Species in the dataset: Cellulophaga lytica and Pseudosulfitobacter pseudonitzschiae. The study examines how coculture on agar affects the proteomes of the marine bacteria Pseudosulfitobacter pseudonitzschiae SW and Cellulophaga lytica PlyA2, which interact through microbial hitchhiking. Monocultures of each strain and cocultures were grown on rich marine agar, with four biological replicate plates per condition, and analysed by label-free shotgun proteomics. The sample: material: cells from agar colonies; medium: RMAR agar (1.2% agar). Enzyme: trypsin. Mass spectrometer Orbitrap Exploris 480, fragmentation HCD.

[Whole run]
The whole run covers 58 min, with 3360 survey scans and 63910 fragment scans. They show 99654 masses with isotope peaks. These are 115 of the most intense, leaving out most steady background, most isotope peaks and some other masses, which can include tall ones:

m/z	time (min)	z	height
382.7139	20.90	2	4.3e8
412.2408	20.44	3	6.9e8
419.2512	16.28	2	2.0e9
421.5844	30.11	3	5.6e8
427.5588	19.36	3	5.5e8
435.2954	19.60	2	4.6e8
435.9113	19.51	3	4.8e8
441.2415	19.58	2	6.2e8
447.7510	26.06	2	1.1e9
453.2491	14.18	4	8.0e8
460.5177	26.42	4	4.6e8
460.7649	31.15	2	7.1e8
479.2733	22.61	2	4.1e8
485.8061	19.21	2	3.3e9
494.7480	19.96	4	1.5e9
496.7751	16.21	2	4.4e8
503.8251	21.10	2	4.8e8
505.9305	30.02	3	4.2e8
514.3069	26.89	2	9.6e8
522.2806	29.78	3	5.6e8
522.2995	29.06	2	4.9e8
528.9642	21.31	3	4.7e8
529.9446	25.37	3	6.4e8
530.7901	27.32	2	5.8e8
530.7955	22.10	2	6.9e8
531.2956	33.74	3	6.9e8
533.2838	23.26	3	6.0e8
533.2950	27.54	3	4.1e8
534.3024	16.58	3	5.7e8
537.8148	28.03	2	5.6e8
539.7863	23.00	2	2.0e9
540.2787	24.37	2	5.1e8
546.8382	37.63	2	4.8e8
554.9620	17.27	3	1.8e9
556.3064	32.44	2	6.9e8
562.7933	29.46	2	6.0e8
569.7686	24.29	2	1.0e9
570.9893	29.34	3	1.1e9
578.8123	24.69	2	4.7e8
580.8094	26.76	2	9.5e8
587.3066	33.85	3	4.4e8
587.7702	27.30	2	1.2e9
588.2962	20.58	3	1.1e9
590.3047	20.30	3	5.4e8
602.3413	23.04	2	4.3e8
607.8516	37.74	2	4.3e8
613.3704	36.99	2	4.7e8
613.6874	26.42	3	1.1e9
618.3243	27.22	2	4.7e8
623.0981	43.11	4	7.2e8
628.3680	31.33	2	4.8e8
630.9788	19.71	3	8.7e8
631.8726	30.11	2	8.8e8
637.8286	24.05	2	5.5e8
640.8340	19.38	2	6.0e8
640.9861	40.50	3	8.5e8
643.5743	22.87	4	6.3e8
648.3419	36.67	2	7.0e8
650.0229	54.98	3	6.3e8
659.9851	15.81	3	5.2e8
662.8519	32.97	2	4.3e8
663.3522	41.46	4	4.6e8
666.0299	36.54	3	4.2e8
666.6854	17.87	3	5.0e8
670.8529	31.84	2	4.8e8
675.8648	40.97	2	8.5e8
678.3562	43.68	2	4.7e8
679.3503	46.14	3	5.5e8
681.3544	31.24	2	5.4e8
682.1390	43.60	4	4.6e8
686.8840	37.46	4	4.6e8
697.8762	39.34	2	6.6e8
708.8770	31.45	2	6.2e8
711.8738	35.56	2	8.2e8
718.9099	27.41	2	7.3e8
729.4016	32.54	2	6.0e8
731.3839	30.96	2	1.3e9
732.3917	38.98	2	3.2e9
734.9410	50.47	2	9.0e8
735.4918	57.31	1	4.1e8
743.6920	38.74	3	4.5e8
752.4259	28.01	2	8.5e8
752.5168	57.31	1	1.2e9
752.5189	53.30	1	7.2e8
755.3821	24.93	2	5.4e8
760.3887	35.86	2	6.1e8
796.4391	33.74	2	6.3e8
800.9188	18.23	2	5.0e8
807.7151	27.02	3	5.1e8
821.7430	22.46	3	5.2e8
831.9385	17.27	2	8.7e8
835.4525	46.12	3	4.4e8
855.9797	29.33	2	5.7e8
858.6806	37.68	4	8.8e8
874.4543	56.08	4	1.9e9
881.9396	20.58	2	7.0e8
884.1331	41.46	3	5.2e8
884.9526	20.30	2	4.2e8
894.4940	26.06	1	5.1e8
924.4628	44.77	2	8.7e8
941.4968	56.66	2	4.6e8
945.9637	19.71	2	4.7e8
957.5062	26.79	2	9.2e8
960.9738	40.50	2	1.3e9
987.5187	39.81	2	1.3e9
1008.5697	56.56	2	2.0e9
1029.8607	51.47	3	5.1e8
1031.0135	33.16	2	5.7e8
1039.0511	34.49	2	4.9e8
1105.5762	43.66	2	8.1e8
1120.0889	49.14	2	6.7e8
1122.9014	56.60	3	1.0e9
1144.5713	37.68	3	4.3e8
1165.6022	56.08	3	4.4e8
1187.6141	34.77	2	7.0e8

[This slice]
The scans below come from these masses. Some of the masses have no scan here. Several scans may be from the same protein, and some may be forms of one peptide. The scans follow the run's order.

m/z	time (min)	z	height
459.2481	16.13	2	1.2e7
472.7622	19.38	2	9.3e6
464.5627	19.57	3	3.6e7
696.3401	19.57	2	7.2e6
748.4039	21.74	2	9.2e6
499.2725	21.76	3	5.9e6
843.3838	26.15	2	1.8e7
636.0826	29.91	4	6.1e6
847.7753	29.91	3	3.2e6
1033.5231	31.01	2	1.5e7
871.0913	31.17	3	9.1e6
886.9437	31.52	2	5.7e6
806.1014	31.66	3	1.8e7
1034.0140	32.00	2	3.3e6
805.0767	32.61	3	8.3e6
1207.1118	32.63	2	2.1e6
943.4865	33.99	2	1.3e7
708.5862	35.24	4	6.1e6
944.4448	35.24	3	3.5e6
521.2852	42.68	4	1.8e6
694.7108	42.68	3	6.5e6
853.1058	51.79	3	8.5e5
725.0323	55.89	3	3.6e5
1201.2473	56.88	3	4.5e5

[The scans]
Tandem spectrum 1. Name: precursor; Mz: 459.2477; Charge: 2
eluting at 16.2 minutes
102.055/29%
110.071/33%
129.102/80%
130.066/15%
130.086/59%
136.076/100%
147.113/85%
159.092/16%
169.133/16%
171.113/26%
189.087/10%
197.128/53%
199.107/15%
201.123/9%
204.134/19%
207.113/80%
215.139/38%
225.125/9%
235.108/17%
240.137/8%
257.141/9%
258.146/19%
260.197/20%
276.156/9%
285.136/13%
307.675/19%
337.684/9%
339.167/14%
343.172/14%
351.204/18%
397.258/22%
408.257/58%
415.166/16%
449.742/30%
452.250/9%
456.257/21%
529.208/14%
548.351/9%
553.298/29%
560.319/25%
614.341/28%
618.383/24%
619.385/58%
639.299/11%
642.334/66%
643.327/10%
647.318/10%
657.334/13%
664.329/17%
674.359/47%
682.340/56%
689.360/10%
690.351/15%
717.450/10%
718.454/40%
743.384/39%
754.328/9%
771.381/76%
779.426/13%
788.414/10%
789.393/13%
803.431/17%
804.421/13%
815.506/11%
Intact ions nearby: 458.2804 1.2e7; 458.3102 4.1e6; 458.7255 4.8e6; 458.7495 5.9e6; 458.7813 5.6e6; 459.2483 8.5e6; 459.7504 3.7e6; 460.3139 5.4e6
Potential peptides:
#1 ARDLWEK | moderate
Protein: Ribonucleoside-diphosphate reductase (Celly_1670, F0RAT8), if the peptide is right
Peak labels: {"y1": 147.113, "y2": 276.156, "y5": 690.351, "b3": 343.172, "b4": 456.257, "b5": 642.334, "b6": 771.381, "y1-H2O": 129.102, "y1-NH3": 130.086, "y2-H2O": 258.146, "a5": 614.341, "a6": 743.384, "imm(E)": 102.055, "imm(W)": 159.092}
Probably co-isolated: AYETTFGK (2+, m/z 458.73): y2 204.134, b2 235.108, y3 351.204, y4 452.250, y5 553.298, y6 682.340

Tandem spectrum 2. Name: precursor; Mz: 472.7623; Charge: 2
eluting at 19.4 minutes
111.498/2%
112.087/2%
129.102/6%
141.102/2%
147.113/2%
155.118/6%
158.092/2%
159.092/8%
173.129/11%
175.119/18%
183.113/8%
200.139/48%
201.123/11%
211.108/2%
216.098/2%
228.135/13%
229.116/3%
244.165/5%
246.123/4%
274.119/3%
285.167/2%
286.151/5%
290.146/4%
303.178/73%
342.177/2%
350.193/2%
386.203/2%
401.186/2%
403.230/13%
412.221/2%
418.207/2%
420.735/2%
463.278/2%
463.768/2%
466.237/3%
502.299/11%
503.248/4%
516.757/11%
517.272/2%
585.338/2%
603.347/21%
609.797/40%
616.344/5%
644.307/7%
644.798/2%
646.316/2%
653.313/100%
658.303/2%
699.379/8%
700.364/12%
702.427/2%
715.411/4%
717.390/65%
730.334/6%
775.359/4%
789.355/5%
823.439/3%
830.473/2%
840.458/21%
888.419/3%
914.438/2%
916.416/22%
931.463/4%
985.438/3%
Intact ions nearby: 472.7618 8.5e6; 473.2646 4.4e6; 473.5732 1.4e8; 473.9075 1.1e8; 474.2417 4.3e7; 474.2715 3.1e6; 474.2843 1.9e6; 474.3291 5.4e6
Potential peptides:
#1 NLNTVIDR | very high
Protein: Ribonucleoside-diphosphate reductase (Celly_1670, F0RAT8)
Peak labels: {"y1": 175.119, "y2": 290.146, "y3": 403.230, "y4": 502.299, "y5": 603.347, "y6": 717.390, "y7": 830.473, "b2": 228.135, "b3": 342.177, "y1-NH3": 158.092, "y3-NH3": 386.203, "y5-H2O": 585.338, "y6-H2O": 699.379, "y6-NH3": 700.364, "y6-H2O²⁺": 350.193, "b2-NH3": 211.108, "a2": 200.139, "imm(R-NH3)": 112.087}

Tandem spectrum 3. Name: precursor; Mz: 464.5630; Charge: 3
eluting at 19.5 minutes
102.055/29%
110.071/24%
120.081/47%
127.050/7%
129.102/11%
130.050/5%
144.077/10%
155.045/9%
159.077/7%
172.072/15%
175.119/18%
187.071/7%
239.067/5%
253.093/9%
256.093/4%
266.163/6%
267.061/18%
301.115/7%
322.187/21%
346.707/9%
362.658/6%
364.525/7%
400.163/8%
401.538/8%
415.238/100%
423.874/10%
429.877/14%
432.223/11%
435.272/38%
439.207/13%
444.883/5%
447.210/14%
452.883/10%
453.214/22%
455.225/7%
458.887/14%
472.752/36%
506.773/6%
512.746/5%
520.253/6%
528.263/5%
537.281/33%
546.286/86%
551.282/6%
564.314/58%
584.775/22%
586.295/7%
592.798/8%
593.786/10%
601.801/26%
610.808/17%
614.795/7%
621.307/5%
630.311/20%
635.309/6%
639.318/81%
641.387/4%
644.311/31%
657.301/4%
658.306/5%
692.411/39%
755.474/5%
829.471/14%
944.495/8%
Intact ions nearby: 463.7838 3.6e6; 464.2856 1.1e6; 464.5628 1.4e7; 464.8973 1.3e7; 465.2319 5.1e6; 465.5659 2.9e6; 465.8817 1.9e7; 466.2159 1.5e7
Potential peptides:
#1 NGEFDHKELFR | very high
Protein: Ribonucleoside-diphosphate reductase (Celly_1670, F0RAT8)
Peak labels: {"y1": 175.119, "y2": 322.187, "y3": 435.272, "y4": 564.314, "y5": 692.411, "y5²⁺": 346.707, "y6": 829.471, "y6²⁺": 415.238, "y7": 944.495, "y7²⁺": 472.752, "y8²⁺": 546.286, "y8³⁺": 364.525, "y9²⁺": 610.808, "y10²⁺": 639.318, "b2": 172.072, "b3": 301.115, "y8-H2O²⁺": 537.281, "y9-H2O²⁺": 601.801, "y10-H2O²⁺": 630.311, "b2-NH3": 155.045, "a2": 144.077, "parent-NH3³⁺": 458.887, "internal-GE-CO": 159.077, "internal-GE": 187.071, "internal-DH": 253.093, "internal-HK": 266.163, "internal-FDH": 400.163, "imm(E)": 102.055, "imm(H)": 110.071, "imm(F)": 120.081}

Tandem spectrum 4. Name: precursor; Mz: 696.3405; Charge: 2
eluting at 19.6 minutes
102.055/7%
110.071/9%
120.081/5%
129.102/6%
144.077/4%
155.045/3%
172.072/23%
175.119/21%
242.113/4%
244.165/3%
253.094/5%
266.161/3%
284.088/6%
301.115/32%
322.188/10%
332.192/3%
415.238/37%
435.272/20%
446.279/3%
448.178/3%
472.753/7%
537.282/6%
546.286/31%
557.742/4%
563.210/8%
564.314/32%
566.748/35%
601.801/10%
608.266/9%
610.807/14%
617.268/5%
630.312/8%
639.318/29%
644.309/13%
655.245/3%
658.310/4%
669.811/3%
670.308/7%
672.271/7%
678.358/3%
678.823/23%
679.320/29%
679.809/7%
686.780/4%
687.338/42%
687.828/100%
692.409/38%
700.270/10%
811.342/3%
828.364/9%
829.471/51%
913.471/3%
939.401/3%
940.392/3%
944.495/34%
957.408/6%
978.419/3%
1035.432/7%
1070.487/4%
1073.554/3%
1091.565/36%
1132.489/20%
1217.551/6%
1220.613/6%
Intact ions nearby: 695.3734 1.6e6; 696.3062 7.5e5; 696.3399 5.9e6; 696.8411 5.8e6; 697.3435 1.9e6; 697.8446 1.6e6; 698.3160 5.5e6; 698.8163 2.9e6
The same neutral mass as scan 3, in a different charge state and at about the same time. The peaks in common include scan 3's y5, y6, y6²⁺, y7, y7²⁺, y8²⁺, y9²⁺ and y10²⁺.
Potential peptides:
#1 NGEFDHKELFR | very high
Protein: Ribonucleoside-diphosphate reductase (Celly_1670, F0RAT8)
Peak labels: {"y1": 175.119, "y2": 322.188, "y3": 435.272, "y4": 564.314, "y5": 692.409, "y6": 829.471, "y6²⁺": 415.238, "y7": 944.495, "y7²⁺": 472.753, "y8": 1091.565, "y8²⁺": 546.286, "y9": 1220.613, "y9²⁺": 610.807, "y10²⁺": 639.318, "b2": 172.072, "b3": 301.115, "b5": 563.210, "b6": 700.270, "b7": 828.364, "b8": 957.408, "b9": 1070.487, "b10": 1217.551, "y8-H2O": 1073.554, "y8-H2O²⁺": 537.282, "y9-H2O²⁺": 601.801, "y10-H2O²⁺": 630.312, "b2-NH3": 155.045, "b3-NH3": 284.088, "b7-NH3": 811.342, "b8-H2O": 939.401, "a2": 144.077, "a6": 672.271, "parent-H2O²⁺": 687.338, "parent-NH3²⁺": 687.828, "internal-DH": 253.094, "internal-HK": 266.161, "imm(E)": 102.055, "imm(H)": 110.071, "imm(F)": 120.081}

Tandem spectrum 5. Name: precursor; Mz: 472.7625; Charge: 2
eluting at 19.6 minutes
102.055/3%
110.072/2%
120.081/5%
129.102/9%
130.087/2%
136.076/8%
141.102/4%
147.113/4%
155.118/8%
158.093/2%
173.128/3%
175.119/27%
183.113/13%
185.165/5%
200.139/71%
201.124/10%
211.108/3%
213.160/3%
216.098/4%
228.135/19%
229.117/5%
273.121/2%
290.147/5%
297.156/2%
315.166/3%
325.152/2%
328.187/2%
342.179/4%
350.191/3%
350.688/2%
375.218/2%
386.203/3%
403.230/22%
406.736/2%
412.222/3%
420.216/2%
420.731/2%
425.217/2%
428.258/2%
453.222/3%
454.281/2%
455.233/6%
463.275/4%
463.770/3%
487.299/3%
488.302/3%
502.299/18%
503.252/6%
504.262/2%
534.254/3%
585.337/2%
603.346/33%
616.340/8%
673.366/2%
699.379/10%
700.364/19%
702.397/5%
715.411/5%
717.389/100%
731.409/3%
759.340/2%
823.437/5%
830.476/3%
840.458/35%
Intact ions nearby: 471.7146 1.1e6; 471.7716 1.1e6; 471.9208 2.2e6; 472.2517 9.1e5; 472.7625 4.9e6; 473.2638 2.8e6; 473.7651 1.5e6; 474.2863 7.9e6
The same precursor as scan 2 and at about the same time. The peaks in common include scan 2's b3, y1, y2, y3, y4, y5, y6 and y7.
Potential peptides:
#1 NLNTVIDR | very high
Protein: Ribonucleoside-diphosphate reductase (Celly_1670, F0RAT8)
Peak labels: {"y1": 175.119, "y2": 290.147, "y3": 403.230, "y4": 502.299, "y5": 603.346, "y6": 717.389, "y7": 830.476, "b2": 228.135, "b3": 342.179, "y1-NH3": 158.093, "y2-NH3": 273.121, "y3-NH3": 386.203, "y5-H2O": 585.337, "y6-H2O": 699.379, "y6-NH3": 700.364, "y6-H2O²⁺": 350.191, "y6-NH3²⁺": 350.688, "y7-H2O²⁺": 406.736, "b2-NH3": 211.108, "b3-NH3": 325.152, "b4-H2O": 425.217, "a2": 200.139, "internal-TV-CO": 173.128, "internal-TV-H2O": 183.113, "internal-VI-CO": 185.165, "internal-TV": 201.124, "internal-VI": 213.160, "internal-NT": 216.098, "internal-ID": 229.117, "internal-NTV-H2O": 297.156, "internal-NTV": 315.166, "internal-VID": 328.187}

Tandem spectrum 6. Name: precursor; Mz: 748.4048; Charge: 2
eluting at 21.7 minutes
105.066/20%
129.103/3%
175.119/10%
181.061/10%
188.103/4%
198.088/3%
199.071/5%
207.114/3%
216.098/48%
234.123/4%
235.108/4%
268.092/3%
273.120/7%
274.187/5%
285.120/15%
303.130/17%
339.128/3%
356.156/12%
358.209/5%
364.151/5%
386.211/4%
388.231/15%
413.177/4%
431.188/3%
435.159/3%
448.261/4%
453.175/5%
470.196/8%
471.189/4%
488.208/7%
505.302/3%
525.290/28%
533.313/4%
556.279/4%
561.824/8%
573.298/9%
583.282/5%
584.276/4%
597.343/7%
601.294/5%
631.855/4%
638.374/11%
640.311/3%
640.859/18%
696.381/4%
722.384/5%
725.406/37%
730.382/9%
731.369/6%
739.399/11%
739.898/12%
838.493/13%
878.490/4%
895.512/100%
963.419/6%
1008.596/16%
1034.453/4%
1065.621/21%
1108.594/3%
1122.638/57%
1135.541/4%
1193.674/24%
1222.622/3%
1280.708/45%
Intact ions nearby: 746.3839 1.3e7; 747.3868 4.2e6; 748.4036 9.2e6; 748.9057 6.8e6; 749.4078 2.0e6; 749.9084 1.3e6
Potential peptides:
#1 SQSAGGIGLSIHNVR | very high
Protein: Ribonucleoside-diphosphate reductase (Celly_1670, F0RAT8)
Peak labels: {"y1": 175.119, "y2": 274.187, "y3": 388.231, "y4": 525.290, "y5": 638.374, "y6": 725.406, "y7": 838.493, "y8": 895.512, "y8²⁺": 448.261, "y9": 1008.596, "y10": 1065.621, "y10²⁺": 533.313, "y11": 1122.638, "y11²⁺": 561.824, "y12": 1193.674, "y12²⁺": 597.343, "y13": 1280.708, "y13²⁺": 640.859, "b2": 216.098, "b3": 303.130, "b5": 431.188, "b6": 488.208, "b7": 601.294, "b13": 1222.622, "y8-NH3": 878.490, "y13-H2O²⁺": 631.855, "y14-NH3²⁺": 696.381, "b2-H2O": 198.088, "b2-NH3": 199.071, "b3-H2O": 285.120, "b4-H2O": 356.156, "b5-H2O": 413.177, "b6-H2O": 470.196, "b7-H2O": 583.282, "b8-H2O": 640.311, "a2": 188.103, "a7": 573.298, "parent-H2O²⁺": 739.399, "internal-SAGG": 273.120, "parent-H2O²⁺ 13C": 739.898}

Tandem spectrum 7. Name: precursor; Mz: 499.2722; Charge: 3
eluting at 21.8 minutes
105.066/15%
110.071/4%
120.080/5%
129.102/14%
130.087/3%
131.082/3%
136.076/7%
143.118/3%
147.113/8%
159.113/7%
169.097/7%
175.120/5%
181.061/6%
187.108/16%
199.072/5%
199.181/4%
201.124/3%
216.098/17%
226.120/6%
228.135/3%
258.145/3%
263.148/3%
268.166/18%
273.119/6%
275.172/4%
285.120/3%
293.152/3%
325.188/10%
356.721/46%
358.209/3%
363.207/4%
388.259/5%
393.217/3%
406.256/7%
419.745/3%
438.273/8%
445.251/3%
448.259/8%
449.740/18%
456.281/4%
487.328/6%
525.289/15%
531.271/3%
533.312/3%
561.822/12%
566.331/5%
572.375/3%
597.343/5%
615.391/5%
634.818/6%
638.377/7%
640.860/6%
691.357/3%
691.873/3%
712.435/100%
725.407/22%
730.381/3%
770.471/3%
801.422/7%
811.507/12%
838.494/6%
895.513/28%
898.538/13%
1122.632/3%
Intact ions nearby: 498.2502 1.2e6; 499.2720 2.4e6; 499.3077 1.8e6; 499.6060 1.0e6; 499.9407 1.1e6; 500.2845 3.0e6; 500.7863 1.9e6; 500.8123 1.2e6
Same neutral mass as scan 6, at another charge and at about the same time. The peaks in common include that scan's y7, y8, y8²⁺, y10²⁺, y11, y11²⁺, y12²⁺ and y13²⁺.
Potential peptides:
#1 SQSAGGIGLSIHNVR | very high
Protein: Ribonucleoside-diphosphate reductase (Celly_1670, F0RAT8)
Peak labels: {"y1": 175.120, "y4": 525.289, "y4²⁺": 263.148, "y5": 638.377, "y6": 725.407, "y6²⁺": 363.207, "y7": 838.494, "y7²⁺": 419.745, "y8": 895.513, "y8²⁺": 448.259, "y10²⁺": 533.312, "y11": 1122.632, "y11²⁺": 561.822, "y12²⁺": 597.343, "y13²⁺": 640.860, "b2": 216.098, "b2-NH3": 199.072, "b3-H2O": 285.120, "internal-GGI": 228.135, "internal-GLS": 258.145, "internal-SAGG": 273.119, "imm(H)": 110.071}

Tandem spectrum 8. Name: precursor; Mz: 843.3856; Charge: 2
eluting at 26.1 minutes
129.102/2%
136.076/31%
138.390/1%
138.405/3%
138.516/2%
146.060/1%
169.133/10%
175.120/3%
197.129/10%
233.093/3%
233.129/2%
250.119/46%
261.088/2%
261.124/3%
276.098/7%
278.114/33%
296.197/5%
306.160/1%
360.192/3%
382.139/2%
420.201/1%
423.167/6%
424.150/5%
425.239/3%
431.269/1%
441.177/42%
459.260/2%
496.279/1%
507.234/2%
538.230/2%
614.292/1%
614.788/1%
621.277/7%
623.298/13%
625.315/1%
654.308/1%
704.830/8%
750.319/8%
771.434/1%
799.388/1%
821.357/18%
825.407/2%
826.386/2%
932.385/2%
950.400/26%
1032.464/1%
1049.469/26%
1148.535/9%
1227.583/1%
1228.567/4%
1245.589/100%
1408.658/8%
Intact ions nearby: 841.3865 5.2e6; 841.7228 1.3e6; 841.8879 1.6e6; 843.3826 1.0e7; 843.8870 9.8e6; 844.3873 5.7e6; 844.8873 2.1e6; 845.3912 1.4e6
Potential peptides:
#1 NYYPVVEAENSNMR | very high
Protein: Ribonucleoside-diphosphate reductase (Celly_1670, F0RAT8)
Peak labels: {"y1": 175.120, "y2": 306.160, "y3": 420.201, "y4": 507.234, "y5": 621.277, "y6": 750.319, "y7": 821.357, "y8": 950.400, "y9": 1049.469, "y10": 1148.535, "y11": 1245.589, "y11²⁺": 623.298, "y12": 1408.658, "y12²⁺": 704.830, "b2": 278.114, "b3": 441.177, "b4": 538.230, "y8-H2O": 932.385, "y11-H2O": 1227.583, "y11-NH3": 1228.567, "y11-H2O²⁺": 614.292, "y11-NH3²⁺": 614.788, "b2-NH3": 261.088, "b3-H2O": 423.167, "b3-NH3": 424.150, "a2": 250.119, "internal-PV-CO": 169.133, "internal-PV": 197.129, "internal-YP-CO": 233.129, "internal-YP": 261.124, "internal-PVV": 296.197, "internal-YPV": 360.192, "internal-PVVE": 425.239, "internal-YPVV": 459.260, "internal-PVVEA": 496.279, "internal-PVVEAE": 625.315, "imm(Y)": 136.076}

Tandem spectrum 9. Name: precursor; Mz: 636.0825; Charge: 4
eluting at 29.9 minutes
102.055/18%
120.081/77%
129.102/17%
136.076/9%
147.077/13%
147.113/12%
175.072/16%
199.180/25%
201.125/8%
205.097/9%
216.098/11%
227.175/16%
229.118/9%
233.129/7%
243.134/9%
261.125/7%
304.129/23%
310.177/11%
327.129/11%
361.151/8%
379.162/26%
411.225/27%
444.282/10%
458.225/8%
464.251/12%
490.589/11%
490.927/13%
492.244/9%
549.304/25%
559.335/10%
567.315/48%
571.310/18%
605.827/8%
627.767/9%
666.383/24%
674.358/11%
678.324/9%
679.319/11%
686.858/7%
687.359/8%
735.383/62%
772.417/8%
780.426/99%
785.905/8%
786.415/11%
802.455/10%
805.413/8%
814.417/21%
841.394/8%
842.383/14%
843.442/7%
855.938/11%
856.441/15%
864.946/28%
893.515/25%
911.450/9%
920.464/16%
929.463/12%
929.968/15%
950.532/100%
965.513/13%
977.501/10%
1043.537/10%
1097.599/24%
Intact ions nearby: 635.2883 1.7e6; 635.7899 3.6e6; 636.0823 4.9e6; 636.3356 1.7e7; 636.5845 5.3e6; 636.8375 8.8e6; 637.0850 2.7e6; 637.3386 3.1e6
Potential peptides:
#1 ILESQIETGTPYMLYKDAANRK | very high
Protein: Ribonucleoside-diphosphate reductase (Celly_1670, F0RAT8)
Peak labels: {"y1": 147.113, "y5": 559.335, "y6": 674.358, "y7": 802.455, "y8": 965.513, "y11²⁺": 686.858, "y12²⁺": 735.383, "y12³⁺": 490.589, "y13²⁺": 785.905, "y14²⁺": 814.417, "y15²⁺": 864.946, "y16²⁺": 929.463, "b2": 227.175, "b5": 571.310, "y1-H2O": 129.102, "y14-H2O²⁺": 805.413, "y15-H2O²⁺": 855.938, "y16-H2O²⁺": 920.464, "y17-NH3²⁺": 977.501, "b6-H2O": 666.383, "a2": 199.180, "internal-LESQ": 458.225, "imm(E)": 102.055, "imm(Y)": 136.076, "y12³⁺ 13C": 490.927, "y11²⁺ 13C": 687.359, "y15-H2O²⁺ 13C": 856.441, "y16²⁺ 13C": 929.968}

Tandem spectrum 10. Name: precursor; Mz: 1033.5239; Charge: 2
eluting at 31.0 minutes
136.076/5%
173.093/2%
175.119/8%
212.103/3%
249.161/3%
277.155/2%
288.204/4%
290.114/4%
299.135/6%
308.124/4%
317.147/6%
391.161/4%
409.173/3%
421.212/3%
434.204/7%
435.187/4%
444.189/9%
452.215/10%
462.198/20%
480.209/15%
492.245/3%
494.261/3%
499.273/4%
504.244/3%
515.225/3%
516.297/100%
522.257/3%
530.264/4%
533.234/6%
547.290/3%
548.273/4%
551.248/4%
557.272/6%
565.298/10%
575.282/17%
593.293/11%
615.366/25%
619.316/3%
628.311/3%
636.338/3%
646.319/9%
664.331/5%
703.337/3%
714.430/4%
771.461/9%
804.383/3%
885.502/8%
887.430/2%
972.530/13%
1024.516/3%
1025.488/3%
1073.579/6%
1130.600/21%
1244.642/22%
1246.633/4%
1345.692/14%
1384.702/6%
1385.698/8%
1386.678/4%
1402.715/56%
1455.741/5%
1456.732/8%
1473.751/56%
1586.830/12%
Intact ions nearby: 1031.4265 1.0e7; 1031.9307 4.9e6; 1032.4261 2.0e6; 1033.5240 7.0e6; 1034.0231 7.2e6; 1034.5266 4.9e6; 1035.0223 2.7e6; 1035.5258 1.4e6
Potential peptides:
#1 ATGSYIAGTNGTSNGVVPMLR | very high
Protein: Ribonucleoside-diphosphate reductase (Celly_1670, F0RAT8)
Peak labels: {"y1": 175.119, "y2": 288.204, "y4": 516.297, "y5": 615.366, "y6": 714.430, "y7": 771.461, "y8": 885.502, "y9": 972.530, "y10": 1073.579, "y11": 1130.600, "y12": 1244.642, "y13": 1345.692, "y14": 1402.715, "y15": 1473.751, "y16": 1586.830, "b2": 173.093, "b4": 317.147, "b5": 480.209, "b6": 593.293, "b7": 664.331, "y4-NH3": 499.273, "y14-H2O": 1384.702, "y14-NH3": 1385.698, "y15-H2O": 1455.741, "y15-NH3": 1456.732, "b3-H2O": 212.103, "b4-H2O": 299.135, "b5-H2O": 462.198, "b6-H2O": 575.282, "b7-H2O": 646.319, "b8-H2O": 703.337, "b9-H2O": 804.383, "a5": 452.215, "a6": 565.298, "a7": 636.338, "parent-H2O²⁺": 1024.516, "internal-YI-CO": 249.161, "internal-YI": 277.155, "internal-GSY-H2O": 290.114, "internal-GSY": 308.124, "internal-TGSY": 409.173, "internal-GSYI": 421.212, "imm(Y)": 136.076}

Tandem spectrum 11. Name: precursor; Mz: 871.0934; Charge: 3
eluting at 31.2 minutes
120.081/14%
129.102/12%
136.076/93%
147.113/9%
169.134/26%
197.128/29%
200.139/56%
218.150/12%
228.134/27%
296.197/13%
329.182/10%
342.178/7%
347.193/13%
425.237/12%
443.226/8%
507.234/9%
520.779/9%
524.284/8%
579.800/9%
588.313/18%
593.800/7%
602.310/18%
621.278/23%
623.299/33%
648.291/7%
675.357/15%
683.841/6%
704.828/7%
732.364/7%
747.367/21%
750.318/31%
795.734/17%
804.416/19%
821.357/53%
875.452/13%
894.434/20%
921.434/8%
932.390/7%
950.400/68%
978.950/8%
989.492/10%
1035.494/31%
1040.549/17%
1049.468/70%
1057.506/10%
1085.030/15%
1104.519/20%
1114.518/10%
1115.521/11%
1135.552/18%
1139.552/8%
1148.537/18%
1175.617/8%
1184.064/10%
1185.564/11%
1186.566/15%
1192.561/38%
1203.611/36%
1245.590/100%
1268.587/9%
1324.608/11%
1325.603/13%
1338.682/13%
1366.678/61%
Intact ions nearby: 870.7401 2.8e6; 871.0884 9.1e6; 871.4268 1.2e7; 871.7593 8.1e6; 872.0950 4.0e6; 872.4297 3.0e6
Against scan 8, the neutral mass is about 925.50 Da heavier. Shared peaks include that scan's y6, y7, y8, y9, y10, y11, y11²⁺ and y12²⁺. Shifted by that mass: scan 8's b2 to 1203.611 (b10 here), b3 to 1366.678 (b11 here).
Potential peptides:
#1 NLNTVIDRNYYPVVEAENSNMR | very high
Protein: Ribonucleoside-diphosphate reductase (Celly_1670, F0RAT8)
Peak labels: {"y4": 507.234, "y5": 621.278, "y6": 750.318, "y7": 821.357, "y8": 950.400, "y9": 1049.468, "y10": 1148.537, "y11": 1245.590, "y11²⁺": 623.299, "y12²⁺": 704.828, "y15²⁺": 921.434, "y16²⁺": 978.950, "y17²⁺": 1035.494, "y18²⁺": 1085.030, "y19²⁺": 1135.552, "y20²⁺": 1192.561, "b2": 228.134, "b3": 342.178, "b4": 443.226, "b9": 1040.549, "b9²⁺": 520.779, "b10": 1203.611, "b10²⁺": 602.310, "b11": 1366.678, "b11²⁺": 683.841, "b12²⁺": 732.364, "y8-H2O": 932.390, "y20-NH3²⁺": 1184.064, "b5-H2O": 524.284, "b10-NH3²⁺": 593.800, "a2": 200.139, "a10": 1175.617, "a11": 1338.682, "internal-PV-CO": 169.134, "internal-PV": 197.128, "internal-PVV": 296.197, "internal-LNT": 329.182, "internal-PVVE": 425.237, "imm(Y)": 136.076}
Probably co-isolated: KEENFVFYGATGYDNAENTIEAK (3+, m/z 870.74): y1 147.113, y2 218.150, y3 347.193, b6 747.367, y7 804.416, y8 875.452, b7 894.434, y9 989.492, b8 1057.506, y10 1104.519, b9 1114.518, b10 1185.564, y12 1324.608

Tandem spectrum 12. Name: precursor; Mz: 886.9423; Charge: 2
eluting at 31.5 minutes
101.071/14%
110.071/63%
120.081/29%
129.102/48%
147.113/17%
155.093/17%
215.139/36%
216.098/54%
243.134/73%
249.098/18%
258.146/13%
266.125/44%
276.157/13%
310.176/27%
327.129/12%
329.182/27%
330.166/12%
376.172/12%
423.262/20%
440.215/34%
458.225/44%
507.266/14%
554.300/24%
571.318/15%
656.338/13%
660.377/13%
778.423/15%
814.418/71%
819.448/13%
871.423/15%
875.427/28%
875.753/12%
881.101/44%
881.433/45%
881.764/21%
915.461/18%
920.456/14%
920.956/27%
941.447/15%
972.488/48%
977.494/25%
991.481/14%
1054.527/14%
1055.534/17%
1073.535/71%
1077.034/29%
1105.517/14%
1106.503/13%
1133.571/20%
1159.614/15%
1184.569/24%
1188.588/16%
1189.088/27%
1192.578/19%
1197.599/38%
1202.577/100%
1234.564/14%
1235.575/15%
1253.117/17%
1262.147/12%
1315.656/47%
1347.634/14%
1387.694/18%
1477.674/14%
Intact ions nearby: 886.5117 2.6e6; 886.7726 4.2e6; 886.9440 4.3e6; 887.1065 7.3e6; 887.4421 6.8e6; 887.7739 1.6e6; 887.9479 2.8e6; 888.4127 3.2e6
Potential peptides:
#1 LESQIETGTPYMLYK | very high
Protein: Ribonucleoside-diphosphate reductase (Celly_1670, F0RAT8)
Peak labels: {"y1": 147.113, "y2": 310.176, "y3": 423.262, "y4": 554.300, "y6": 814.418, "y7": 915.461, "y8": 972.488, "y9": 1073.535, "y10": 1202.577, "y11": 1315.656, "b2": 243.134, "b3": 330.166, "b4": 458.225, "y1-H2O": 129.102, "y9-H2O": 1055.534, "y10-H2O": 1184.569, "b4-H2O": 440.215, "a2": 215.139, "internal-SQ": 216.098, "internal-SQI": 329.182, "imm(Q)": 101.071}

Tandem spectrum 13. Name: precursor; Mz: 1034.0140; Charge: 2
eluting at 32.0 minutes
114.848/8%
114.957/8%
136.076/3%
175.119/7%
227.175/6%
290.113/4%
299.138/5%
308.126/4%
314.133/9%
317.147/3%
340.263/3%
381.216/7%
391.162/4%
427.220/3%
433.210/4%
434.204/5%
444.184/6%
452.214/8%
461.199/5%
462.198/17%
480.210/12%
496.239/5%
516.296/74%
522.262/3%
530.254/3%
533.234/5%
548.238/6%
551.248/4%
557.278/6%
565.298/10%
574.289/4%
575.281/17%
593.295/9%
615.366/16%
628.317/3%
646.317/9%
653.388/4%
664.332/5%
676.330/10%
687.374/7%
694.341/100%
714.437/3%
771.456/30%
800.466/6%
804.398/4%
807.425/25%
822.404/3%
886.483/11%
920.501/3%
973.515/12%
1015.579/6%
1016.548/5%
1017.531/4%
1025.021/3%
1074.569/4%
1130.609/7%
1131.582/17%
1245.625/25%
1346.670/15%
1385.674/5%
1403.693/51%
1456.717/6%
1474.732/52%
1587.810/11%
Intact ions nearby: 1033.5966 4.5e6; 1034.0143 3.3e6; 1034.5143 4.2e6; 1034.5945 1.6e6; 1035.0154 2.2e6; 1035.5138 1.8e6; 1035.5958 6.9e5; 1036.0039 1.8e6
Compared with scan 10, the neutral mass is about 0.98 Da heavier. Shared peaks include that scan's b5, b6, b7, y1, y4, y5, y6 and y7. Moved by the same mass: that scan's y8 to 886.483, y9 to 973.515, y10 to 1074.569, y11 to 1131.582, y12 to 1245.625.
Potential peptides:
#1 ATGSYIAGTNGTSN[Deamidated]GVVPMLR | very high
Protein: Ribonucleoside-diphosphate reductase (Celly_1670, F0RAT8)
Peak labels: {"y1": 175.119, "y4": 516.296, "y5": 615.366, "y6": 714.437, "y7": 771.456, "y8": 886.483, "y9": 973.515, "y10": 1074.569, "y11": 1131.582, "y12": 1245.625, "y13": 1346.670, "y14": 1403.693, "y15": 1474.732, "y16": 1587.810, "b4": 317.147, "b5": 480.210, "b6": 593.295, "b7": 664.332, "b9": 822.404, "y14-H2O": 1385.674, "y15-H2O": 1456.717, "b4-H2O": 299.138, "b5-H2O": 462.198, "b6-H2O": 575.281, "b7-H2O": 646.317, "b9-H2O": 804.398, "a5": 452.214, "a6": 565.298, "parent-H2O²⁺": 1025.021, "internal-GSY-H2O": 290.113, "internal-GSY": 308.126, "imm(Y)": 136.076}

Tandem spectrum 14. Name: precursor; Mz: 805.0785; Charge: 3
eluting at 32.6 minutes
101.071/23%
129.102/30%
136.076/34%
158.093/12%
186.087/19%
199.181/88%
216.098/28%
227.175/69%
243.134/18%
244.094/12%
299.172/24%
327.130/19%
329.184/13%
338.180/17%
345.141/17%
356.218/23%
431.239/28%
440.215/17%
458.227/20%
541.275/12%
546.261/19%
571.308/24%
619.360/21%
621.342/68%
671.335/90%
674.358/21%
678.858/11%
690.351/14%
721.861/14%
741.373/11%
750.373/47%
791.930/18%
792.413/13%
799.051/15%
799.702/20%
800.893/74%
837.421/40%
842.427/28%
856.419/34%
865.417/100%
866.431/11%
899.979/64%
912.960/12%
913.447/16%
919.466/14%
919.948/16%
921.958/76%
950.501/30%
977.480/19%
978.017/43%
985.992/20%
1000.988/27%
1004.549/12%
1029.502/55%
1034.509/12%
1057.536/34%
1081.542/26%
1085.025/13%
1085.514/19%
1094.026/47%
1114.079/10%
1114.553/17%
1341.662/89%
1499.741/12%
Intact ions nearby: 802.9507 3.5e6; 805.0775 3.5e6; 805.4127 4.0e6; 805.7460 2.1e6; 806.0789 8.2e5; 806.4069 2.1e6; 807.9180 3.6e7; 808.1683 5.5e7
Against scan 9, the neutral mass is about 128.09 Da lighter. Recurring here: scan 9's b2 and b5. Moved by the same mass, divided by the ion's charge: that scan's y5 to 431.239 (y4 here), y6 to 546.261 (y5 here), y7 to 674.358 (y6 here), y8 to 837.421 (y7 here), y12²⁺ to 671.335 (y11²⁺ here).
Potential peptides:
#1 ILESQIETGTPYMLYKDAANR | very high
Protein: Ribonucleoside-diphosphate reductase (Celly_1670, F0RAT8)
Peak labels: {"y4": 431.239, "y5": 546.261, "y6": 674.358, "y7": 837.421, "y8": 950.501, "y9": 1081.542, "y9²⁺": 541.275, "y11": 1341.662, "y11²⁺": 671.335, "y12²⁺": 721.861, "y13": 1499.741, "y13²⁺": 750.373, "y14²⁺": 800.893, "y15²⁺": 865.417, "y16²⁺": 921.958, "y17²⁺": 985.992, "y18²⁺": 1029.502, "y19²⁺": 1094.026, "b2": 227.175, "b3": 356.218, "b5": 571.308, "y1-NH3": 158.093, "y13-H2O²⁺": 741.373, "y15-H2O²⁺": 856.419, "y16-H2O²⁺": 912.960, "y16-NH3²⁺": 913.447, "y17-NH3²⁺": 977.480, "y19-H2O²⁺": 1085.025, "y19-NH3²⁺": 1085.514, "a2": 199.181, "internal-AN": 186.087, "internal-SQ": 216.098, "internal-LE": 243.134, "internal-ESQ-H2O": 327.130, "internal-SQI": 329.184, "internal-ESQ": 345.141, "internal-LESQ": 458.227, "imm(Q)": 101.071, "imm(Y)": 136.076}

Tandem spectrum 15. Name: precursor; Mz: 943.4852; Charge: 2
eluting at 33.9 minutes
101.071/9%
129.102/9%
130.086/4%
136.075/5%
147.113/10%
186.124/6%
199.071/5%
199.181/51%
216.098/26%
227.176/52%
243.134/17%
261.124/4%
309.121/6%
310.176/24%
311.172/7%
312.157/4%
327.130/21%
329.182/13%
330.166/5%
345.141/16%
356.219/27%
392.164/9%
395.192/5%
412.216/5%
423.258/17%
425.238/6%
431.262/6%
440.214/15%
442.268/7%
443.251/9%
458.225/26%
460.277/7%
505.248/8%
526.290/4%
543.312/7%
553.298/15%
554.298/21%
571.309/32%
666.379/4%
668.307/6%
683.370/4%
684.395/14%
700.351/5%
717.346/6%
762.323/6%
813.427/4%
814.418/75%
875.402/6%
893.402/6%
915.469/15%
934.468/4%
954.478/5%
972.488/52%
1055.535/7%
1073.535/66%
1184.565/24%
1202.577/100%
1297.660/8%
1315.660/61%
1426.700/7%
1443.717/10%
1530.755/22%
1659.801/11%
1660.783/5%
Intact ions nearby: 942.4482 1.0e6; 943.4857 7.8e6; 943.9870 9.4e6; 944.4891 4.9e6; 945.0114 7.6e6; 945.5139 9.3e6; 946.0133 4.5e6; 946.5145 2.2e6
Compared with scan 12, the neutral mass is about 113.09 Da heavier. Recurring here: that scan's y3, y4, y6, y7, y8, y9, y10 and y11. Shifted by that mass: that scan's b2 to 356.219 (b3 here), b3 to 443.251 (b4 here), b4 to 571.309 (b5 here).
Potential peptides:
#1 ILESQIETGTPYMLYK | very high
Protein: Ribonucleoside-diphosphate reductase (Celly_1670, F0RAT8)
Peak labels: {"y1": 147.113, "y2": 310.176, "y3": 423.258, "y4": 554.298, "y6": 814.418, "y7": 915.469, "y8": 972.488, "y9": 1073.535, "y10": 1202.577, "y11": 1315.660, "y12": 1443.717, "y13": 1530.755, "y14": 1659.801, "b2": 227.176, "b3": 356.219, "b4": 443.251, "b5": 571.309, "b6": 684.395, "y1-H2O": 129.102, "y1-NH3": 130.086, "y10-H2O": 1184.565, "y11-H2O": 1297.660, "y12-NH3": 1426.700, "b4-H2O": 425.238, "b5-H2O": 553.298, "b6-H2O": 666.379, "b9-NH3": 954.478, "b10-NH3": 1055.535, "a2": 199.181, "a5": 543.312, "internal-SQ": 216.098, "internal-LE": 243.134, "internal-PY": 261.124, "internal-SQI-H2O": 311.172, "internal-LES-H2O": 312.157, "internal-ESQ-H2O": 327.130, "internal-SQI": 329.182, "internal-LES": 330.166, "internal-ESQ": 345.141, "internal-PYM": 392.164, "internal-LESQ": 458.225, "internal-PYML": 505.248, "imm(Q)": 101.071, "imm(Y)": 136.075}

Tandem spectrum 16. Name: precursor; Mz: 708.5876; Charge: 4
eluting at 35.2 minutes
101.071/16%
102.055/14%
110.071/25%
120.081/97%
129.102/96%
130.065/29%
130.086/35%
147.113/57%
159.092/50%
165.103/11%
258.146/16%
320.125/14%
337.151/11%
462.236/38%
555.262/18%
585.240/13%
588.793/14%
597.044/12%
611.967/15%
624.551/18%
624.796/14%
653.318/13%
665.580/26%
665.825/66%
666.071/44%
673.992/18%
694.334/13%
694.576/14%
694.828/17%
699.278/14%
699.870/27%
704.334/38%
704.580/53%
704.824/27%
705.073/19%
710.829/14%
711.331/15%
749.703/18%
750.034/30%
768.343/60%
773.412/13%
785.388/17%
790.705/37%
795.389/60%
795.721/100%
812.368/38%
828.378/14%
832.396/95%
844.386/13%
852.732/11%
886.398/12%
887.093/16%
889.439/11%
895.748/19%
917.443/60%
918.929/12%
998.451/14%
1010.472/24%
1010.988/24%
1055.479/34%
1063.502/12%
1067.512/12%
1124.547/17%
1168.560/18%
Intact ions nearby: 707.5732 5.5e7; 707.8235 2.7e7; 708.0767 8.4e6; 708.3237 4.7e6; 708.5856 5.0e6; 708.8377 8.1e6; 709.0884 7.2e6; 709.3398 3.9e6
Potential peptides:
#1 GDFQHNLWGIKDDELSGRWDWEK | very high
Protein: Ribonucleoside-diphosphate reductase (Celly_1670, F0RAT8)
Peak labels: {"y1": 147.113, "y3": 462.236, "y8": 1063.502, "y9²⁺": 588.793, "y10²⁺": 653.318, "y11²⁺": 710.829, "y12²⁺": 768.343, "y13²⁺": 832.396, "y13³⁺": 555.262, "y15²⁺": 917.443, "y15³⁺": 611.967, "y16²⁺": 1010.472, "y16³⁺": 673.992, "y18³⁺": 749.703, "y19³⁺": 795.389, "y21³⁺": 887.093, "y22⁴⁺": 694.334, "b3": 320.125, "b5": 585.240, "b6": 699.278, "b7": 812.368, "b8": 998.451, "b9": 1055.479, "b10": 1168.560, "b14²⁺": 828.378, "b20³⁺": 790.705, "b21³⁺": 852.732, "b22³⁺": 895.748, "y1-H2O": 129.102, "y1-NH3": 130.086, "y2-H2O": 258.146, "parent-NH3⁴⁺": 704.334, "imm(Q)": 101.071, "imm(E)": 102.055, "imm(H)": 110.071, "imm(F)": 120.081, "imm(W)": 159.092, "parent-NH3⁴⁺ 13C": 704.580, "y11²⁺ 13C": 711.331, "y18³⁺ 13C": 750.034, "y19³⁺ 13C": 795.721}

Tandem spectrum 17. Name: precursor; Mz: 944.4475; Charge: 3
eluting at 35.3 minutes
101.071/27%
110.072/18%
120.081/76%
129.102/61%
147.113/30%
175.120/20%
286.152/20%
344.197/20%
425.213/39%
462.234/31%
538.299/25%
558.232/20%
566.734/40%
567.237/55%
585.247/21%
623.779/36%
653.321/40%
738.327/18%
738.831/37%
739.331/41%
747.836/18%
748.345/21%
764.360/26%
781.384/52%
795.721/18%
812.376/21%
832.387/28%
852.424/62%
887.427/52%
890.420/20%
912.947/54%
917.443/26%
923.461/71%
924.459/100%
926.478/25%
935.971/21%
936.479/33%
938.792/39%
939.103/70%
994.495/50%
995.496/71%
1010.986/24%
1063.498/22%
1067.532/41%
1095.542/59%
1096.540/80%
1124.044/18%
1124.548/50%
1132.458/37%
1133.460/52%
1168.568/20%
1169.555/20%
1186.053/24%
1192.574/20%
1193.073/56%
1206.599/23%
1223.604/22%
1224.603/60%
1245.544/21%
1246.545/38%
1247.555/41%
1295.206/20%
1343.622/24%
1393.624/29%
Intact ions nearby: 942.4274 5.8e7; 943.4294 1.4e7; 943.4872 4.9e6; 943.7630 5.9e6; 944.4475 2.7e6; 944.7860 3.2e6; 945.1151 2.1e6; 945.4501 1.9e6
Same neutral mass as scan 16, at another charge and at about the same time. Shared peaks include scan 16's b7, b10, y1, y3, y8, y10²⁺, y13²⁺ and y15²⁺.
Potential peptides:
#1 GDFQHNLWGIKDDELSGRWDWEK | high
Protein: Ribonucleoside-diphosphate reductase (Celly_1670, F0RAT8)
Peak labels: {"y1": 147.113, "y3": 462.234, "y8": 1063.498, "y10²⁺": 653.321, "y13²⁺": 832.387, "y15²⁺": 917.443, "y18²⁺": 1124.044, "y19²⁺": 1192.574, "b5": 585.247, "b7": 812.376, "b10": 1168.568, "y1-H2O": 129.102, "b5-H2O": 567.237, "imm(Q)": 101.071, "imm(H)": 110.072, "imm(F)": 120.081, "y19²⁺ 13C": 1193.073}
Probably co-isolated: ERPYGNDGNEIFTLQTAAAQDISYR (3+, m/z 943.79): y1 175.120, b2 286.152, y3 425.213, y4 538.299, y6 781.384, y7 852.424, y8 923.461, y9 994.495, y10 1095.542, y11 1223.604

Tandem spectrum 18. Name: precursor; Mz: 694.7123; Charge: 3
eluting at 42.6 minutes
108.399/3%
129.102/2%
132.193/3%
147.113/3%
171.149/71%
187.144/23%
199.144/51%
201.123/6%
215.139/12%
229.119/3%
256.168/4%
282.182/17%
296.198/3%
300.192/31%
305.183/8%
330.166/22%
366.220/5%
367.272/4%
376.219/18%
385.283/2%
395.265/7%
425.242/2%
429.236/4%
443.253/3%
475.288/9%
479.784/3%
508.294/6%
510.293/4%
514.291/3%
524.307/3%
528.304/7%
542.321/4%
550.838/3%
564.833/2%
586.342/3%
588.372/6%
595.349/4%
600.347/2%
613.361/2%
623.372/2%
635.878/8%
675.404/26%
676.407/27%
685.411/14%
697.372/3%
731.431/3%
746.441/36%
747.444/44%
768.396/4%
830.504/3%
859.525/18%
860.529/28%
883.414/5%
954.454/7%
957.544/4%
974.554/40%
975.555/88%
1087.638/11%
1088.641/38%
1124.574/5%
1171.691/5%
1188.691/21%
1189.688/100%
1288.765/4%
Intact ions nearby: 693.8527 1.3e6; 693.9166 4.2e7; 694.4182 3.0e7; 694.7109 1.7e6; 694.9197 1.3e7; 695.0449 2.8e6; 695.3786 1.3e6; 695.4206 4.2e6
Potential peptides:
#1 HRPIGLGVQGLADAFIMMR | high
Protein: Ribonucleoside-diphosphate reductase (Celly_1670, F0RAT8)
Peak labels: {"y6": 768.396, "y7": 883.414, "y8": 954.454, "y10": 1124.574, "b7": 731.431, "b7²⁺": 366.220, "b8": 830.504, "b9²⁺": 479.784, "b10²⁺": 508.294, "b11²⁺": 564.833, "b12²⁺": 600.347}
Probably co-isolated: VVTLDLASLVAGTK (2+, m/z 693.92): y1 147.113, b2 199.144, b3 300.192, y3 305.183, y4 376.219, y5 475.288, b5 528.304, y6 588.372, y7 675.404, y8 746.441, y9 859.525, y10 974.554, y11 1087.638, y12 1188.691

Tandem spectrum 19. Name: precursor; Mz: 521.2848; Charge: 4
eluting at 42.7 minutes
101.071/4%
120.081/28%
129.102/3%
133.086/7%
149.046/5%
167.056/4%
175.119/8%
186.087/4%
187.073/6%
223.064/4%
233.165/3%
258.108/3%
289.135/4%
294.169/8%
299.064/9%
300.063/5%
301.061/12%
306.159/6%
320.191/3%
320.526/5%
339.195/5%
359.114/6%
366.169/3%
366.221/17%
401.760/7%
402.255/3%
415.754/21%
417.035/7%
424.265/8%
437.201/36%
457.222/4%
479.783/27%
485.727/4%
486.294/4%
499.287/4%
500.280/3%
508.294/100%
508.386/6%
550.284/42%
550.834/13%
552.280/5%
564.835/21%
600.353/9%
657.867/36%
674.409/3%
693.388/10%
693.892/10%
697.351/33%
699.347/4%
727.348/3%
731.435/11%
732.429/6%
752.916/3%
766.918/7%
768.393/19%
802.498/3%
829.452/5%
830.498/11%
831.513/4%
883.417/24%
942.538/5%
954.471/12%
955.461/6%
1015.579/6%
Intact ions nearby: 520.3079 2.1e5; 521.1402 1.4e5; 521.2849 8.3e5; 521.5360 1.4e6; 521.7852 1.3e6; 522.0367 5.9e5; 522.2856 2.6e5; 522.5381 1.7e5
The same neutral mass as scan 18, at another charge and at about the same time. The peaks in common include scan 18's b7²⁺, b8, b9²⁺, b10²⁺, b11²⁺, b12²⁺, y6 and y7.
Potential peptides:
#1 HRPIGLGVQGLADAFIMMR | very high
Protein: Ribonucleoside-diphosphate reductase (Celly_1670, F0RAT8)
Peak labels: {"y1": 175.119, "y2": 306.159, "y3": 437.201, "y4": 550.284, "y5": 697.351, "y6": 768.393, "y7": 883.417, "b2": 294.169, "b6": 674.409, "b7": 731.435, "b7²⁺": 366.221, "b8": 830.498, "b8²⁺": 415.754, "b9²⁺": 479.783, "b9³⁺": 320.191, "b10": 1015.579, "b10²⁺": 508.294, "b10³⁺": 339.195, "b11²⁺": 564.835, "b12²⁺": 600.353, "b13²⁺": 657.867, "b14²⁺": 693.388, "b15²⁺": 766.918, "y2-NH3": 289.135, "b4-H2O": 486.294, "b10-H2O²⁺": 499.287, "internal-QG": 186.087, "internal-AD": 187.073, "internal-ADA": 258.108, "internal-RPIG": 424.265, "imm(Q)": 101.071, "imm(F)": 120.081, "b14²⁺ 13C": 693.892}

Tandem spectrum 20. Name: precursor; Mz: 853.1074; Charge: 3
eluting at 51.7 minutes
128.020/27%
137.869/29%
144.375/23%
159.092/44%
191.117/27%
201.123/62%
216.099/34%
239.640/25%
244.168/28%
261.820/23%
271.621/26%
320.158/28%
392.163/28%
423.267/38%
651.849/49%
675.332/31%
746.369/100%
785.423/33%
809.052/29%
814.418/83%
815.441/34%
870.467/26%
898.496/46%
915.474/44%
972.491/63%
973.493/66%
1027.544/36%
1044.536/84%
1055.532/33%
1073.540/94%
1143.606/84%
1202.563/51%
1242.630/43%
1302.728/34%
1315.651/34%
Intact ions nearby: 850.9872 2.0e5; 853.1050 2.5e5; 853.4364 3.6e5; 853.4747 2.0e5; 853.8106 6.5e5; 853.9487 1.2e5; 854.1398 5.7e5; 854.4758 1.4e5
Relative to scan 15, the neutral mass is about 671.34 Da heavier. Recurring here: scan 15's y3, y6, y7, y8, y9, y10 and y11. Shifted by that mass: that scan's b3 to 1027.544 (b8 here), b5 to 1242.630 (b10 here).
Potential peptides:
#1 DLWEKILESQIETGTPYMLYK | very high
Protein: Ribonucleoside-diphosphate reductase (Celly_1670, F0RAT8)
Peak labels: {"y3": 423.267, "y6": 814.418, "y7": 915.474, "y8": 972.491, "y9": 1073.540, "y10": 1202.563, "y11": 1315.651, "b6": 785.423, "b7": 898.496, "b8": 1027.544, "b10": 1242.630, "y9-H2O": 1055.532, "a2": 201.123, "internal-SQ": 216.099, "internal-PYM": 392.163, "imm(W)": 159.092}
Probably co-isolated: FATILVNSSLANAIVANIATDNTPK (3+, m/z 853.47): y2 244.168, y6 675.332, y7 746.369, y9 973.493, y10 1044.536, y11 1143.606

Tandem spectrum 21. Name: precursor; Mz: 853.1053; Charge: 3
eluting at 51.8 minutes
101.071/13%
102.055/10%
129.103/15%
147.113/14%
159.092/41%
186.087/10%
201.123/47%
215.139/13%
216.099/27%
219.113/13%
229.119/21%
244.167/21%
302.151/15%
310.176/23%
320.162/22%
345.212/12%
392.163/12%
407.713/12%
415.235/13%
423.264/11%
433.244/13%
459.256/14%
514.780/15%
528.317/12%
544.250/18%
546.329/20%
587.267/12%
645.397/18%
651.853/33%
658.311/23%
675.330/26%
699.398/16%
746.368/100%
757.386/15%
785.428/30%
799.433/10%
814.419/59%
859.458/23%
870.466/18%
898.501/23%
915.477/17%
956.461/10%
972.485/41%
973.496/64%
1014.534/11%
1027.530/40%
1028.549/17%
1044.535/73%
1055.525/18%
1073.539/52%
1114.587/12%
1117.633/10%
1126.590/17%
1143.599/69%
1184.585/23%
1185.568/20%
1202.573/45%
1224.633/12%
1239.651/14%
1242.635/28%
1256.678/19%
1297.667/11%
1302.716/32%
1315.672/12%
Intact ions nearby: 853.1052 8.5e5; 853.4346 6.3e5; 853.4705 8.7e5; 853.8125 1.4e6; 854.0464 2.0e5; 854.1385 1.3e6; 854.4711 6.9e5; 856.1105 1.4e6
Same precursor as scan 20 and at about the same time. The peaks in common include that scan's b10, y3, y6, y7, y8, y9, y10 and y11.
Potential peptides:
#1 DLWEKILESQIETGTPYMLYK | very high
Protein: Ribonucleoside-diphosphate reductase (Celly_1670, F0RAT8)
Peak labels: {"y1": 147.113, "y2": 310.176, "y3": 423.264, "y6": 814.419, "y6²⁺": 407.713, "y7": 915.477, "y8": 972.485, "y9": 1073.539, "y10": 1202.573, "y11": 1315.672, "b2": 229.119, "b4": 544.250, "b6": 785.428, "b7": 898.501, "b8": 1027.530, "b9": 1114.587, "b10": 1242.635, "y1-H2O": 129.103, "y9-H2O": 1055.525, "y10-H2O": 1184.585, "y10-NH3": 1185.568, "y11-H2O": 1297.667, "b10-H2O": 1224.633, "a2": 201.123, "internal-SQ": 216.099, "internal-PYM": 392.163, "imm(Q)": 101.071, "imm(E)": 102.055, "imm(W)": 159.092}
Probably co-isolated: FATILVNSSLANAIVANIATDNTPK (3+, m/z 853.47): b2 219.113, y2 244.167, b3 320.162, y3 345.212, b4 433.244, y4 459.256, b5 546.329, b6 645.397, y6 675.330, y7 746.368, y8 859.458, y9 973.496, y10 1044.535, b11 1117.633, y11 1143.599, b13 1302.716

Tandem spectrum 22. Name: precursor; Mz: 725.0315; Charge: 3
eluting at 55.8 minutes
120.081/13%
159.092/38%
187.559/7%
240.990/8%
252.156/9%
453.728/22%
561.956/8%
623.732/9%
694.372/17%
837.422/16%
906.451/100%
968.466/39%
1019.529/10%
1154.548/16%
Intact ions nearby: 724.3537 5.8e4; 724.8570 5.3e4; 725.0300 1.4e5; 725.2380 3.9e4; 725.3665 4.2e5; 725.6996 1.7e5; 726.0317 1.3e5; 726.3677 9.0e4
Potential peptides:
#1 ARDLFYAMWIPDLFMQR | high
Protein: Ribonucleoside-diphosphate reductase (Celly_1670, F0RAT8)
Peak labels: {"y5": 694.372, "y7": 906.451, "y7²⁺": 453.728, "y8": 1019.529, "b7": 837.422, "b8": 968.466, "b9": 1154.548, "imm(F)": 120.081, "imm(W)": 159.092}

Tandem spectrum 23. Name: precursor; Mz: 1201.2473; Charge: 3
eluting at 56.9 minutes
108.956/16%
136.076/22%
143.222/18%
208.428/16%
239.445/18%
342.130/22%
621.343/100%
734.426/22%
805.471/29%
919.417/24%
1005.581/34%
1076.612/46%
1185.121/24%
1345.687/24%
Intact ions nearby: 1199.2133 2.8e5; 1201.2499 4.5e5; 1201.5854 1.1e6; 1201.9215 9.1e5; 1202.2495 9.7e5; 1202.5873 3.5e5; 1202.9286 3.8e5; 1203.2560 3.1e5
Potential peptides:
#1 SSNLC[+71.0371]TEIMEYTAPDEVAVC[+71.0371]NLASIALPMFVK | low
Protein: Ribonucleoside-diphosphate reductase (Celly_1670, F0RAT8), if the peptide is right
Peak labels: {"y5": 621.343, "y6": 734.426, "y7": 805.471, "y9": 1005.581, "y10": 1076.612, "b8": 919.417, "internal-PDE": 342.130, "imm(Y)": 136.076}

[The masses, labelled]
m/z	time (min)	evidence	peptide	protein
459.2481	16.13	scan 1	ARDLWEK (uncertain)	Ribonucleoside-diphosphate reductase (F0RAT8), if the peptide is right
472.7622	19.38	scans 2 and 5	NLNTVIDR	Ribonucleoside-diphosphate reductase (F0RAT8)
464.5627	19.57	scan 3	NGEFDHKELFR	Ribonucleoside-diphosphate reductase (F0RAT8)
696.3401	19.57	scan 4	NGEFDHKELFR	Ribonucleoside-diphosphate reductase (F0RAT8)
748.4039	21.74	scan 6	SQSAGGIGLSIHNVR	Ribonucleoside-diphosphate reductase (F0RAT8)
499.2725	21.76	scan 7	SQSAGGIGLSIHNVR	Ribonucleoside-diphosphate reductase (F0RAT8)
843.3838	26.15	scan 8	NYYPVVEAENSNMR	Ribonucleoside-diphosphate reductase (F0RAT8)
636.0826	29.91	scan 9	ILESQIETGTPYMLYKDAANRK	Ribonucleoside-diphosphate reductase (F0RAT8)
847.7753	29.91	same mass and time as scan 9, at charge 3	ILESQIETGTPYMLYKDAANRK	Ribonucleoside-diphosphate reductase (F0RAT8)
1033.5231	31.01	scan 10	ATGSYIAGTNGTSNGVVPMLR	Ribonucleoside-diphosphate reductase (F0RAT8)
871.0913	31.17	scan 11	NLNTVIDRNYYPVVEAENSNMR	Ribonucleoside-diphosphate reductase (F0RAT8)
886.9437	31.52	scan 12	LESQIETGTPYMLYK	Ribonucleoside-diphosphate reductase (F0RAT8)
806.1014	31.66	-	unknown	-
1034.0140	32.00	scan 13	ATGSYIAGTNGTSN[Deamidated]GVVPMLR	Ribonucleoside-diphosphate reductase (F0RAT8)
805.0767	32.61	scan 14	ILESQIETGTPYMLYKDAANR	Ribonucleoside-diphosphate reductase (F0RAT8)
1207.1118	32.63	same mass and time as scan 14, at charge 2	ILESQIETGTPYMLYKDAANR	Ribonucleoside-diphosphate reductase (F0RAT8)
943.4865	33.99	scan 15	ILESQIETGTPYMLYK	Ribonucleoside-diphosphate reductase (F0RAT8)
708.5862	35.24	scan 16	GDFQHNLWGIKDDELSGRWDWEK	Ribonucleoside-diphosphate reductase (F0RAT8)
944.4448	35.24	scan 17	GDFQHNLWGIKDDELSGRWDWEK	Ribonucleoside-diphosphate reductase (F0RAT8)
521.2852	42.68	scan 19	HRPIGLGVQGLADAFIMMR	Ribonucleoside-diphosphate reductase (F0RAT8)
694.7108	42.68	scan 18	HRPIGLGVQGLADAFIMMR	Ribonucleoside-diphosphate reductase (F0RAT8)
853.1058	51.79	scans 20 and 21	DLWEKILESQIETGTPYMLYK	Ribonucleoside-diphosphate reductase (F0RAT8)
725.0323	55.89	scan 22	ARDLFYAMWIPDLFMQR	Ribonucleoside-diphosphate reductase (F0RAT8)
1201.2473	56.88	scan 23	SSNLC[+71.0371]TEIMEYTAPDEVAVC[+71.0371]NLASIALPMFVK (uncertain)	Ribonucleoside-diphosphate reductase (F0RAT8), if the peptide is right

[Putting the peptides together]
- Scans 2, 3, 4, 5, 6, 7, 8, 9, 10, 11, 12, 13, 14, 15, 16, 17, 18, 19, 20, 21 and 22: 14 peptides of Ribonucleoside-diphosphate reductase (Celly_1670, F0RAT8). These scans cover residues 241-276, 324-340, 387-413, 456-466, 474-514 and 562-584 of its 825 residues. Scans 1 and 23 may belong here too.